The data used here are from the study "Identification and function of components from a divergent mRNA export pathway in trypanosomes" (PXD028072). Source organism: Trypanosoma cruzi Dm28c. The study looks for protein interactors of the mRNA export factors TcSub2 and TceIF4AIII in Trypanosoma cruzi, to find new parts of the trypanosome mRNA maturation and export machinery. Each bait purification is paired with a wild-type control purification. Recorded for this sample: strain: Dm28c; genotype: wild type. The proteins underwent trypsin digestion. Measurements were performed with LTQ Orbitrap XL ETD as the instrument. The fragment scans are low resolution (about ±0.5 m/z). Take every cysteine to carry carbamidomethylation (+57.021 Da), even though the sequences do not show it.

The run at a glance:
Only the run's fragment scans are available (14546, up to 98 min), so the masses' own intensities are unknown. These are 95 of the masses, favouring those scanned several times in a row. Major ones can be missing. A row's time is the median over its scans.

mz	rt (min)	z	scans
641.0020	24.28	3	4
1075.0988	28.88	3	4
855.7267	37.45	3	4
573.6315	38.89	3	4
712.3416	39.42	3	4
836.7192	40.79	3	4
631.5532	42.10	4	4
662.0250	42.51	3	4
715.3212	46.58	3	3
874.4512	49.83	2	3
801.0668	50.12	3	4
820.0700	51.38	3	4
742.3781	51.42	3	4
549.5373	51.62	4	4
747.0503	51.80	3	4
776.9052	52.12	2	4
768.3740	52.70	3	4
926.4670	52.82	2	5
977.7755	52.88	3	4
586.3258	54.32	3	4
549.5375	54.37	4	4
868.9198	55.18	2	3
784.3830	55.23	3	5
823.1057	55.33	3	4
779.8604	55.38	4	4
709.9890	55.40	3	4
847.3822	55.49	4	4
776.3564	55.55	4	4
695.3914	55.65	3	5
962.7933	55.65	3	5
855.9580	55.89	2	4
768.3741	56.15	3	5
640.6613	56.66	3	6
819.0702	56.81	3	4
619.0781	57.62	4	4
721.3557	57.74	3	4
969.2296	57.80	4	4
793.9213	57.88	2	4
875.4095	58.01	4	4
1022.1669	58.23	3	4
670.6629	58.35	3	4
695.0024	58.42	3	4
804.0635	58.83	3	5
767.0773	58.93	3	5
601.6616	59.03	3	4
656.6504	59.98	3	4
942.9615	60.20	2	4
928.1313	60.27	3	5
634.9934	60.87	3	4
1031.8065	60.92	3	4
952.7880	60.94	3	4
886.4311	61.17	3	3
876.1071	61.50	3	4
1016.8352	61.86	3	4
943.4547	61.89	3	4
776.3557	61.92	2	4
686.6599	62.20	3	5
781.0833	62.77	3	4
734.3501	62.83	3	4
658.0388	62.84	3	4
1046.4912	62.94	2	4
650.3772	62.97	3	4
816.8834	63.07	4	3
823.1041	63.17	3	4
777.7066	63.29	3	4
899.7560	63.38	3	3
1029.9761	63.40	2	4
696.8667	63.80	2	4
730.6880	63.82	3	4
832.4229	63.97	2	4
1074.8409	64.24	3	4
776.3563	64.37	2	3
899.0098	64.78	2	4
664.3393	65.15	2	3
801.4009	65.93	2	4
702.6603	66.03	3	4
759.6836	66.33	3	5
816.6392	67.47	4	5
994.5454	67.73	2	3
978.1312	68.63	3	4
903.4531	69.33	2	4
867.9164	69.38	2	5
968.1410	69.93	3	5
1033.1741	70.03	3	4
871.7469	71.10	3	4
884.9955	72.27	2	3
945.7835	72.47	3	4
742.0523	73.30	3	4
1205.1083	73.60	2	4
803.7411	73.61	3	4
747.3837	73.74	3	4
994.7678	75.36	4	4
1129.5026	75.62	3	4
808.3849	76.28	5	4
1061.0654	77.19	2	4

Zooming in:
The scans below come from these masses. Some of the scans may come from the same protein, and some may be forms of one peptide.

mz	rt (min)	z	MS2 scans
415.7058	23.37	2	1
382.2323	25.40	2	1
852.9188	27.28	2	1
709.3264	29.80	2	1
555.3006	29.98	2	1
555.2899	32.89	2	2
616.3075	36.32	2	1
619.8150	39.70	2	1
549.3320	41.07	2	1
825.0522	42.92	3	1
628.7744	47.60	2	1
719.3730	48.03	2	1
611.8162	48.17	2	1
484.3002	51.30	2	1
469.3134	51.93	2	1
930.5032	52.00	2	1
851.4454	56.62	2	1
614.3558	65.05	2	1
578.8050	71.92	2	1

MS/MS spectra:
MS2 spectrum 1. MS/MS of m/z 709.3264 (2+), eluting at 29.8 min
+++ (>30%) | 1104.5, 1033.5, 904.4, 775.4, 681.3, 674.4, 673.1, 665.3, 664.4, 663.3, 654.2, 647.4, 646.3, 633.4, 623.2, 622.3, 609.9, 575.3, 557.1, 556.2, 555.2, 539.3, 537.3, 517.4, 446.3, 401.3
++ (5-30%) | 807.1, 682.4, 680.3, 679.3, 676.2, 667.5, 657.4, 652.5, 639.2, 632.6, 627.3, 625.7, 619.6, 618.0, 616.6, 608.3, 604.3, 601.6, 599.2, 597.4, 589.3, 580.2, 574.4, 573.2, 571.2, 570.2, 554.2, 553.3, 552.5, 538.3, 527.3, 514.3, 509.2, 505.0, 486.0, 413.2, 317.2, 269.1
Fragment assignments: [(317.2, "y3+"), (446.3, "y4+"), (514.3, "b5+"), (517.4, "y5+ or y9++"), (646.3, "y6+"), (775.4, "y7+"), (904.4, "y8+"), (1033.5, "y9+"), (1104.5, "y10+")]
Match: LAEAEEEEAEAAR
Chance of being right: 99%

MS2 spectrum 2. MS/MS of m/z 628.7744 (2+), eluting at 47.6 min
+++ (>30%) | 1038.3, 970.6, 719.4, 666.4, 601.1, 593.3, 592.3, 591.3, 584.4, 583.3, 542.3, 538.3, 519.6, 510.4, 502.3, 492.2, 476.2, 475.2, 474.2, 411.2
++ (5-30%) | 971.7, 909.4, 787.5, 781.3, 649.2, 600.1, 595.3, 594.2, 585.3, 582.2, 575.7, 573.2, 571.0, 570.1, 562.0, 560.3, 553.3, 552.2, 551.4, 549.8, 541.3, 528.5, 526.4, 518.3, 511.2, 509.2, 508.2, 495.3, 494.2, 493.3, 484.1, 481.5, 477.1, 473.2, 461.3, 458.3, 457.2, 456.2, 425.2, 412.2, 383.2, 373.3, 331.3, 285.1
Fragment assignments: [(425.2, "b3+"), (538.3, "b4+"), (591.3, "y5+"), (592.3, "y5+ M+1"), (666.4, "b5+"), (719.4, "y6+"), (781.3, "b6+"), (909.4, "b7+"), (1038.3, "b8+")]
Match: YFNIQDQEEA
Chance of being right: 99%

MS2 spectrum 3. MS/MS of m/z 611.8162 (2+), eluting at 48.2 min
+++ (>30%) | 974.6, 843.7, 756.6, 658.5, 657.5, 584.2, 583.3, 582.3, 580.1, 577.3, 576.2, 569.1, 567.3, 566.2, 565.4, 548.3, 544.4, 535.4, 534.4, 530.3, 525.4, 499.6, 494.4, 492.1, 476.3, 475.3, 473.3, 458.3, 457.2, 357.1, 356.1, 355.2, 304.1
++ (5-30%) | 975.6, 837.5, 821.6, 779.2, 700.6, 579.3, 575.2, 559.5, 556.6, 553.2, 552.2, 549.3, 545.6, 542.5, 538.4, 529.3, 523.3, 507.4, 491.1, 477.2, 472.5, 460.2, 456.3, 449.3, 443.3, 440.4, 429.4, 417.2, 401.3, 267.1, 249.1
Fragment assignments: [(249.1, "b2+"), (456.3, "y4-NH3+"), (473.3, "y4+"), (544.4, "y5+"), (548.3, "b5-H2O+"), (549.3, "b5-H2O+ M+1"), (566.2, "b5+"), (657.5, "y6+"), (658.5, "y6+ M+1"), (756.6, "y7+"), (843.7, "y8+"), (974.6, "y9+"), (975.6, "y9+ M+1")]
Match: TM(ox)MSVLANALR
Chance of being right: 98%

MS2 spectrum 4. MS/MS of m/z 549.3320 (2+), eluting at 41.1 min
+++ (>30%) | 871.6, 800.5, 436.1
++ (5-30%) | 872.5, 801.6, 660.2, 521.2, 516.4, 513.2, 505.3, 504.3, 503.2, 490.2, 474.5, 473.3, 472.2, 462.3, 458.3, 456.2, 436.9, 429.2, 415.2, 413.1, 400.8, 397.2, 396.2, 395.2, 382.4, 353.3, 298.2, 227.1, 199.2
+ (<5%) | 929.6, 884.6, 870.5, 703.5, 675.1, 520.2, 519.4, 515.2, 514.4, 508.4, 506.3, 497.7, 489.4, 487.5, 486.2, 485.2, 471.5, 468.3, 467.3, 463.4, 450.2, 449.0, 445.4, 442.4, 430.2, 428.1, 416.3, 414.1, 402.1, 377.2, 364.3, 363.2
Fragment assignments: [(199.2, "a2+"), (227.1, "b2+"), (298.2, "b3+"), (377.2, "b4-H2O+"), (395.2, "b4+"), (396.2, "b4+ M+1"), (400.8, "y7++"), (436.1, "y8++"), (490.2, "y4+"), (703.5, "y6+"), (800.5, "y7+"), (801.6, "y7+ M+1"), (871.6, "y8+"), (872.5, "y8+ M+1")]
Match: LLAPVNETLK
Chance of being right: 90%

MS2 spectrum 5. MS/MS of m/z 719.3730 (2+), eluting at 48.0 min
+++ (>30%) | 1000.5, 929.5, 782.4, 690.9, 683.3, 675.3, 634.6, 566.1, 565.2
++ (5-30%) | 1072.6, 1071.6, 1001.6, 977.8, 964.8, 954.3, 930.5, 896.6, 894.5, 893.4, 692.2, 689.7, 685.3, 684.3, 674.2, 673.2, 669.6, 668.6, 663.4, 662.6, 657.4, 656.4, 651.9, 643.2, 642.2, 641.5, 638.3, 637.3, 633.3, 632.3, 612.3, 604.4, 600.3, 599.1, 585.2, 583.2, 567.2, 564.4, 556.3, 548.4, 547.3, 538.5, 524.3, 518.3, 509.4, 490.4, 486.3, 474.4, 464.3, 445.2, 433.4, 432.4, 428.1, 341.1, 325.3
Fragment assignments: [(509.4, "b6+"), (634.6, "y13++"), (656.4, "b7+"), (782.4, "y8+"), (929.5, "y9+"), (930.5, "y9+ M+1"), (1000.5, "y10+"), (1001.6, "y10+ M+1"), (1071.6, "y11+"), (1072.6, "y11+ M+1")]
Match: LGPVAAFGYEAGASK
Chance of being right: 90%

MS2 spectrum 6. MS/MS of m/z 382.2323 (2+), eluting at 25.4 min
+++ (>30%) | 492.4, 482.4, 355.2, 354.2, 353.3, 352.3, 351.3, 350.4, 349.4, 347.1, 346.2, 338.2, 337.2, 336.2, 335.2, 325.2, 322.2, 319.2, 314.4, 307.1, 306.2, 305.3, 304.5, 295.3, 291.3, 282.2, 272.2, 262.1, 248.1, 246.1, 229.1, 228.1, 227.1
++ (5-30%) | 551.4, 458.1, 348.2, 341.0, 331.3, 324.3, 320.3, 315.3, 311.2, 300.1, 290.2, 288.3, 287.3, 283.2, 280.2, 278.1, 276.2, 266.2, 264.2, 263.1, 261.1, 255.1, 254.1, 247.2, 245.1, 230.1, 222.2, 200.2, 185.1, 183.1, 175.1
Fragment assignments: no assignments
Match: no confident match

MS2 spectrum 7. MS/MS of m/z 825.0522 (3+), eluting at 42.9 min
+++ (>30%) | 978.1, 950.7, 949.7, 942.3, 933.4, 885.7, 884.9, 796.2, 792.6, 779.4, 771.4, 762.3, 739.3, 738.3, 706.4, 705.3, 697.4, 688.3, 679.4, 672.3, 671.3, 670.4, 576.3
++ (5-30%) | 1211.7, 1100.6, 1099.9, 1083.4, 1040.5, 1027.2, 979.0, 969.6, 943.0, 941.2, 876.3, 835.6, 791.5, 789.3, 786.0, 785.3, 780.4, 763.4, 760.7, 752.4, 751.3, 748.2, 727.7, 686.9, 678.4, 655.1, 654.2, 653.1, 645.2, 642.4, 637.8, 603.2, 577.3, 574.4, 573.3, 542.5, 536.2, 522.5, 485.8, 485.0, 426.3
Fragment assignments: [(485.8, "b9++"), (542.5, "b10++"), (573.3, "b5+"), (576.3, "y5+"), (577.3, "y5+ M+1"), (670.4, "b6+"), (705.3, "y6+"), (785.3, "b7+"), (835.6, "b15++"), (884.9, "b16++"), (933.4, "y8+"), (949.7, "b17++"), (978.1, "b18++"), (1083.4, "b10+"), (1099.9, "b20++"), (1211.7, "b11+")]
Match: DSTRLPDANLQAEEEVEGNETR
Chance of being right: 99%

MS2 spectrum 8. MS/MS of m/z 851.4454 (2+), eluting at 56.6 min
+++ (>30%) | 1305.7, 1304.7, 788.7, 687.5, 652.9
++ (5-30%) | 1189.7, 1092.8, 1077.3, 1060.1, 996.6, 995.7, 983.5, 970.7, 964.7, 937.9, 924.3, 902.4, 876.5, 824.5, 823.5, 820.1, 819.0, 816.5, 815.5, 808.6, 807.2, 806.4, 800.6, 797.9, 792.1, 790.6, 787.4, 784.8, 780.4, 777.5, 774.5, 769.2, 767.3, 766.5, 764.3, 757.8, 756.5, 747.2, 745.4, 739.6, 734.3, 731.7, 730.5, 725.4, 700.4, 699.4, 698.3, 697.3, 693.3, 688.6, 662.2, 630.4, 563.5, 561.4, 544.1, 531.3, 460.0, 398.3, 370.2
Fragment assignments: [(370.2, "a5+"), (398.3, "b5+"), (531.3, "y4+"), (630.4, "y5+"), (652.9, "y11++"), (687.5, "y6+"), (766.5, "y14++"), (800.6, "y7+"), (902.4, "b9+"), (1189.7, "y10-H2O+"), (1304.7, "y11+"), (1305.7, "y11+ M+1")]
Match: GIVGAPDEYLGVENLR
Chance of being right: 99%

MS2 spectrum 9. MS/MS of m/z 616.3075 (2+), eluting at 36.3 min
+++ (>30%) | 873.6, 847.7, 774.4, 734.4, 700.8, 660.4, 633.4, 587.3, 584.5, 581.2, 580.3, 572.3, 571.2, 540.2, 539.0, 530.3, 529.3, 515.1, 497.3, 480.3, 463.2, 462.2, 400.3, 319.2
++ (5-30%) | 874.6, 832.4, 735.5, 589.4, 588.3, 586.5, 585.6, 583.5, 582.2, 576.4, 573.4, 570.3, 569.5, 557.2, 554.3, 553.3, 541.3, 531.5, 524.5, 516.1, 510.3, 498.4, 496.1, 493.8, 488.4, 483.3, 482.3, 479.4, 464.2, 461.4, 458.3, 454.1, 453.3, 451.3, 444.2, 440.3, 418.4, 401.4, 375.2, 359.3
Fragment assignments: [(359.3, "b4+"), (400.3, "y4+"), (401.4, "y4+ M+1"), (440.3, "b5-H2O+"), (458.3, "b5+"), (493.8, "y9++"), (529.3, "y5+"), (530.3, "y5+ M+1"), (554.3, "b6-H2O+"), (660.4, "y6+"), (774.4, "y7+"), (832.4, "b8+"), (873.6, "y8+"), (874.6, "y8+ M+1")]
Match: SSALVNMEPAGR
Chance of being right: 99%

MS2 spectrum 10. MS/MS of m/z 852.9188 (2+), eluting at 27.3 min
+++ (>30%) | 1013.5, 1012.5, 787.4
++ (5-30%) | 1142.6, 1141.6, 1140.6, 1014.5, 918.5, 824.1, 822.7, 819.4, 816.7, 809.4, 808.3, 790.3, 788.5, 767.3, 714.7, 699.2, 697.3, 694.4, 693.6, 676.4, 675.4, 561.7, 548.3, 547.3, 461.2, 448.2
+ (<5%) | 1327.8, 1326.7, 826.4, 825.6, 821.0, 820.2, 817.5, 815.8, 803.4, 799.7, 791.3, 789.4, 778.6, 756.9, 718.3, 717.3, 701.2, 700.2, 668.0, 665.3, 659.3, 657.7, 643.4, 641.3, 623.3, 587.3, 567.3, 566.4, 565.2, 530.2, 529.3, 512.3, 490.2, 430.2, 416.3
Fragment assignments: [(448.2, "b4-H2O+"), (461.2, "y4+"), (547.3, "b5-H2O+"), (565.2, "b5+"), (665.3, "a6+"), (675.4, "b6-H2O+"), (714.7, "y13++"), (787.4, "y7+"), (788.5, "y7+ M+1"), (790.3, "b7+"), (791.3, "b7+ M+1"), (918.5, "b8+"), (1012.5, "y9+"), (1013.5, "y9+ M+1"), (1140.6, "y10+"), (1141.6, "y10+ M+1"), (1326.7, "y12+"), (1327.8, "y12+ M+1")]
Match: NYTSVQPQPTQSAQR
Chance of being right: 99%

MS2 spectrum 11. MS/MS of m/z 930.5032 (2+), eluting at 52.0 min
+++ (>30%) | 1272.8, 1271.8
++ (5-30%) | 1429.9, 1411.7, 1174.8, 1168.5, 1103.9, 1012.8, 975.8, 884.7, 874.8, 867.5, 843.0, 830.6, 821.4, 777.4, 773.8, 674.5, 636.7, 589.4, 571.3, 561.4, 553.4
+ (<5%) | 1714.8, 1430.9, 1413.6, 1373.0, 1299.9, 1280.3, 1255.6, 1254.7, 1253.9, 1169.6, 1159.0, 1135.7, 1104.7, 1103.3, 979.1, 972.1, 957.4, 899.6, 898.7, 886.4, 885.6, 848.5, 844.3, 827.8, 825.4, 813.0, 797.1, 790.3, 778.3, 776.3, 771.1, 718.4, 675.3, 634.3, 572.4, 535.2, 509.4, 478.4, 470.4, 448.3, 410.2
Fragment assignments: [(470.4, "b5-H2O+"), (561.4, "y5+"), (571.3, "b6-H2O+"), (589.4, "b6+"), (636.7, "y12++"), (674.5, "y6+"), (675.3, "y6+ M+1"), (830.6, "y16++"), (867.5, "b9-H2O+"), (885.6, "b9+"), (975.8, "y9+"), (1103.9, "y10+"), (1174.8, "y11+"), (1253.9, "y12-H2O+"), (1271.8, "y12+"), (1272.8, "y12+ M+1"), (1299.9, "b13+"), (1373.0, "y13+"), (1429.9, "y14+"), (1430.9, "y14+ M+1")]
Match: SLTEGTPAQTTVLSEVVK
Chance of being right: 99%

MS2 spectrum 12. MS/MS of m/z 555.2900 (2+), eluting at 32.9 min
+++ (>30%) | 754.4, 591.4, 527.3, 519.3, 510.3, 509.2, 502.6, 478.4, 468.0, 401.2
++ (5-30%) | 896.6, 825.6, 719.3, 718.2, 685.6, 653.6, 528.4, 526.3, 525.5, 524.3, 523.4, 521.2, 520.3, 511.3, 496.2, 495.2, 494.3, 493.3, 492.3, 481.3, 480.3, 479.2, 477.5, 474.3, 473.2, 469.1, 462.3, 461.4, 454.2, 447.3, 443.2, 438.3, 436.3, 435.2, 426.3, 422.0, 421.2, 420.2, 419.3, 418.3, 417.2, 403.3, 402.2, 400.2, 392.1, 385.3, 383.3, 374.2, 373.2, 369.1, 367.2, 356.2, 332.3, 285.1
Fragment assignments: [(285.1, "b3+"), (356.2, "b4+"), (419.3, "y3-H2O+"), (494.3, "y4+"), (519.3, "b5+"), (520.3, "b5+ M+1"), (591.4, "y5+"), (754.4, "y6+"), (825.6, "y7+"), (896.6, "y8+")]
Match: VNAAYPGYVR
Chance of being right: 80%
Alternatives: none of these, probability 20%

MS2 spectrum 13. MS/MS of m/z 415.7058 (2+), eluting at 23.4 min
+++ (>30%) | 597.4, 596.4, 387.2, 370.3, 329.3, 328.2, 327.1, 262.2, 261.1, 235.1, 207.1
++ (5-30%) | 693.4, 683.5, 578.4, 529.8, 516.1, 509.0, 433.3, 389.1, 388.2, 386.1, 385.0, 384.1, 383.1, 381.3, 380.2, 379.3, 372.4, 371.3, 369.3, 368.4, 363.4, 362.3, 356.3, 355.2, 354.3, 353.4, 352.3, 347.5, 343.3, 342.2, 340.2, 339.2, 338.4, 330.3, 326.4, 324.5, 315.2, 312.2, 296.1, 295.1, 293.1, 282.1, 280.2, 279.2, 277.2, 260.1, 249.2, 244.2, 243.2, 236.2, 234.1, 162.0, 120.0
Fragment assignments: [(207.1, "a2+"), (235.1, "b2+"), (244.2, "y2-NH3+"), (261.1, "y2+"), (315.2, "y3-NH3+"), (370.3, "a3+"), (380.2, "b3-H2O+"), (433.3, "y4+"), (596.4, "y5+"), (597.4, "y5+ M+1"), (683.5, "y6+")]
Match: FSYTANK
Chance of being right: 60%
Alternatives: none of these, probability 40%

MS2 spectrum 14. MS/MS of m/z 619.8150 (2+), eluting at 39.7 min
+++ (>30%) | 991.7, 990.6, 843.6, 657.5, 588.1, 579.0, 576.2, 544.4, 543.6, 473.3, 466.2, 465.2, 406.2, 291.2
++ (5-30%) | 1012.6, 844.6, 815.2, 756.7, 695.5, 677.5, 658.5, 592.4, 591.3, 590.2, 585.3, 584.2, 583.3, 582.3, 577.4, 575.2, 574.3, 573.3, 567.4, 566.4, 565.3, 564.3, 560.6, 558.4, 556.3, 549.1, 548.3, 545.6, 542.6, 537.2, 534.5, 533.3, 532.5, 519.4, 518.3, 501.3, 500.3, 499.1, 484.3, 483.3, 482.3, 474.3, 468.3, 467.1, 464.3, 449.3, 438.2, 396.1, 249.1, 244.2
Relative to scan 3, this peptide measures about 16.00 Da heavier. Shared peaks include scan 3's b2+, y4+, y5+, y6+, y7+ and y8+. Shifted by that mass: that scan's b5+ to 582.3, y9+ to 990.6.
Fragment assignments: [(249.1, "b2+"), (396.1, "b3+"), (465.2, "b4-H2O+"), (473.3, "y4+"), (474.3, "y4+ M+1"), (483.3, "b4+"), (544.4, "y5+"), (545.6, "y5+ M+1"), (564.3, "b5-H2O+"), (582.3, "b5+"), (657.5, "y6+"), (658.5, "y6+ M+1"), (695.5, "b6+"), (756.7, "y7+"), (843.6, "y8+"), (844.6, "y8+ M+1"), (990.6, "y9+"), (991.7, "y9+ M+1")]
Match: TM(ox)M(ox)SVLANALR
Chance of being right: 99%

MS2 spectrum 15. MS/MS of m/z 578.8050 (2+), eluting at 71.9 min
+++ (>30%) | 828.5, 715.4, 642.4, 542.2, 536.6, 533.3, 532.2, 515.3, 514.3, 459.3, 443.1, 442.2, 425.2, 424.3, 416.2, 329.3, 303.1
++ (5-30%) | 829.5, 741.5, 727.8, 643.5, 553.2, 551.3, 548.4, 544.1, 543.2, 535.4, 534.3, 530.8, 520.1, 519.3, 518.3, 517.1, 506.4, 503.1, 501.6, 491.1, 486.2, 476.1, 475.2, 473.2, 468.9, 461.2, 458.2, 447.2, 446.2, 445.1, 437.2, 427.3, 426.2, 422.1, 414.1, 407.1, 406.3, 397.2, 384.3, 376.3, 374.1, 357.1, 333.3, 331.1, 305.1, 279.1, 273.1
Fragment assignments: [(303.1, "b2+"), (329.3, "y3+"), (416.2, "b3+"), (424.3, "y4-H2O+"), (442.2, "y4+"), (515.3, "b4+"), (642.4, "y6+"), (643.5, "y6+ M+1"), (715.4, "b6+"), (741.5, "y7+"), (828.5, "b7+"), (829.5, "b7+ M+1")]
Match: (ac)-MELVAELPGR
Chance of being right: 99%

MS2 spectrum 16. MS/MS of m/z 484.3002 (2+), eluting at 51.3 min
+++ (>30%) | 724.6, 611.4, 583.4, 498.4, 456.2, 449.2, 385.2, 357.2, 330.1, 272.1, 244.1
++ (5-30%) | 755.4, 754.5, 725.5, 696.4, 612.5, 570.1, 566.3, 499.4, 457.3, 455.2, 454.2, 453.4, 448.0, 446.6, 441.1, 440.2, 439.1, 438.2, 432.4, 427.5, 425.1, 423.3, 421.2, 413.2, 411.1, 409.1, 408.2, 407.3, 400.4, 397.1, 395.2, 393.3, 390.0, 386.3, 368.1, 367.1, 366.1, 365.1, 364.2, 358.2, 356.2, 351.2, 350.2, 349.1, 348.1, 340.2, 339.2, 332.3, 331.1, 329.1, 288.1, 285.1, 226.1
Fragment assignments: [(226.1, "b2-H2O+"), (244.1, "b2+"), (272.1, "y2+"), (339.2, "b3-H2O+"), (340.2, "b3-NH3+"), (357.2, "b3+"), (358.2, "b3+ M+1"), (385.2, "y3+"), (386.3, "y3+ M+1"), (427.5, "y7++"), (498.4, "y4+"), (499.4, "y4+ M+1"), (583.4, "b5+"), (611.4, "y5+"), (612.5, "y5+ M+1"), (696.4, "b6+"), (724.6, "y6+"), (725.5, "y6+ M+1")]
Match: NELLLLPR
Chance of being right: 99%

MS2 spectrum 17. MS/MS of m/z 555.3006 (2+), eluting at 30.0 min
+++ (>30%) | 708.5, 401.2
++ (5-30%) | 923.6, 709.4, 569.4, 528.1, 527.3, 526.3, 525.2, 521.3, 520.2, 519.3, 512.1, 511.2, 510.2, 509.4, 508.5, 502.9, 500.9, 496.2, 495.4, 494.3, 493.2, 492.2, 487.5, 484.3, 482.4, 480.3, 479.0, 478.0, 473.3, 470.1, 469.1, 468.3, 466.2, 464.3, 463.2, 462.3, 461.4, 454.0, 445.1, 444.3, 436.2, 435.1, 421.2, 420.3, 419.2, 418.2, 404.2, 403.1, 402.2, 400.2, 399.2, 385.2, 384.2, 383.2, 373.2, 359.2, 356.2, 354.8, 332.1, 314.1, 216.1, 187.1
Fragment assignments: [(187.1, "b2+"), (384.2, "b4-H2O+"), (464.3, "y4-H2O+"), (482.4, "y4+"), (512.1, "y9++"), (708.5, "y6+"), (709.4, "y6+ M+1"), (923.6, "y8+")]
Match: SVSQPEPLPR
Chance of being right: 99%

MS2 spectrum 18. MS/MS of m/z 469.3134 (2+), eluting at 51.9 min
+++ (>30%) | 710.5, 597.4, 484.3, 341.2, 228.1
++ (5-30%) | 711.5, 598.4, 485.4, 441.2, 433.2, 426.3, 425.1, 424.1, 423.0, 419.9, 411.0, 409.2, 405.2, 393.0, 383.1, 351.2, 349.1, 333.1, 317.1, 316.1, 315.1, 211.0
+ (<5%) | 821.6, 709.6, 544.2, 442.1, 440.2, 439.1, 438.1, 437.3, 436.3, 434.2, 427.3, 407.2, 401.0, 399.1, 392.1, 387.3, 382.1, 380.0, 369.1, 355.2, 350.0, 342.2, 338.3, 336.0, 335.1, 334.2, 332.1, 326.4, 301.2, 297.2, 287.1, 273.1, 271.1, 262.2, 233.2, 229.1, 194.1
Fragment assignments: [(211.0, "b2-NH3+"), (228.1, "b2+"), (341.2, "b3+"), (387.3, "y3+"), (419.9, "y7++"), (426.3, "a4+"), (436.3, "b4-H2O+"), (437.3, "b4-NH3+"), (484.3, "y4+"), (485.4, "y4+ M+1"), (597.4, "y5+"), (598.4, "y5+ M+1"), (710.5, "y6+"), (711.5, "y6+ M+1")]
Match: VQLIPLVR
Chance of being right: 98%

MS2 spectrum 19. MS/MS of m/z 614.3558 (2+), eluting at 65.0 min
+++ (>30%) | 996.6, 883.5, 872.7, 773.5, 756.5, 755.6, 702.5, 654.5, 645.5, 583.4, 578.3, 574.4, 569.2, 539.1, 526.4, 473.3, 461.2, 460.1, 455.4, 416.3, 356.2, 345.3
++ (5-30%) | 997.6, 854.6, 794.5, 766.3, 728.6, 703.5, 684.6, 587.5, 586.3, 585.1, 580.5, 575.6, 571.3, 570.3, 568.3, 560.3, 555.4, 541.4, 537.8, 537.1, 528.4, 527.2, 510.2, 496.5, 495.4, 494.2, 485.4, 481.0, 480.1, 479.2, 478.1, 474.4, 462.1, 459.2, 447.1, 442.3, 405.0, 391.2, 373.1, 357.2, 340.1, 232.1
Fragment assignments: [(232.1, "y2+"), (345.3, "y3+"), (356.2, "b3+"), (416.3, "y4+"), (455.4, "b4+"), (473.3, "y5+"), (474.4, "y5+ M+1"), (526.4, "b5+"), (527.2, "b5+ M+1"), (574.4, "y6+"), (575.6, "y6+ M+1"), (583.4, "b6+"), (645.5, "y7+"), (654.5, "b7+"), (702.5, "y8+"), (703.5, "y8+ M+1"), (755.6, "b8+"), (756.5, "b8+ M+1"), (773.5, "y9+"), (794.5, "b9-H2O+"), (854.6, "y10-H2O+"), (872.7, "y10+"), (883.5, "b10+"), (996.6, "b11+"), (997.6, "b11+ M+1")]
Match: (ac)-SLIVAGATGAIGR
Chance of being right: 99%

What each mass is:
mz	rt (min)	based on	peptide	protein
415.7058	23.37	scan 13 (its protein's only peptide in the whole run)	FSYTANK (uncertain)	Cytochrome c oxidase subunit VI (A0A7J6YEP4), if the peptide is right (rests on one peptide)
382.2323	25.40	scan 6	no label	-
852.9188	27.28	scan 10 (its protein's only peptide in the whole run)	NYTSVQPQPTQSAQR	Uncharacterized protein (V5B9G7) (rests on one peptide)
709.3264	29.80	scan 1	LAEAEEEEAEAAR	Calpain-like cysteine peptidase (V5BK17)
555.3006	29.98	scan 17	SVSQPEPLPR	Calpain-like cysteine peptidase (V5BK17)
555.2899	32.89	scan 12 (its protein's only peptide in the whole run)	VNAAYPGYVR (uncertain)	Short chain dehydrogenase (V5A515), if the peptide is right (rests on one peptide)
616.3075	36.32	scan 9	SSALVNMEPAGR	SAM domain-containing protein (V5C230)
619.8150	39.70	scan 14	TM(ox)M(ox)SVLANALR	40S ribosomal protein S15A (V5C1F5)
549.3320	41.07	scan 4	LLAPVNETLK	SAM domain-containing protein (V5C230)
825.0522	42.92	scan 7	DSTRLPDANLQAEEEVEGNETR	SAM domain-containing protein (V5C230)
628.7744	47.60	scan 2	YFNIQDQEEA	Large ribosomal subunit protein eL22 (A0A2V2X7V0)
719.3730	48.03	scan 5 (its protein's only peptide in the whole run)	LGPVAAFGYEAGASK	Agmatinase (V5BBD2) (rests on one peptide)
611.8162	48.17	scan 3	TM(ox)MSVLANALR	40S ribosomal protein S15A (V5C1F5)
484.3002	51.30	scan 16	NELLLLPR	SAM domain-containing protein (V5C230)
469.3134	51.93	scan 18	VQLIPLVR	SAM domain-containing protein (V5C230)
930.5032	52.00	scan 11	SLTEGTPAQTTVLSEVVK	SAM domain-containing protein (V5C230)
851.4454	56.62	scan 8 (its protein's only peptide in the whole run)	GIVGAPDEYLGVENLR	Acetyl-CoA carboxylase (V5BGP0) (rests on one peptide)
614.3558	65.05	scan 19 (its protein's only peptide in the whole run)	(ac)-SLIVAGATGAIGR	NAD(P)-binding domain-containing protein (V5BTJ4) (rests on one peptide)
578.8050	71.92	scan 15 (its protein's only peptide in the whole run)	(ac)-MELVAELPGR	Uncharacterized protein (V5B4N0) (rests on one peptide)

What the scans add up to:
- Scans 1 and 17: 2 peptides of Calpain-like cysteine peptidase (TCDM_06949, V5BK17). These scans cover residues 352-364 and 399-408 of its 517 residues.
- Scans 4, 7, 9, 11, 16 and 18: 6 peptides of SAM domain-containing protein (TCDM_00291, V5C230). These scans cover residues 191-198, 336-347, 688-697, 1058-1079, 1238-1245 and 1360-1377 of its 1589 residues.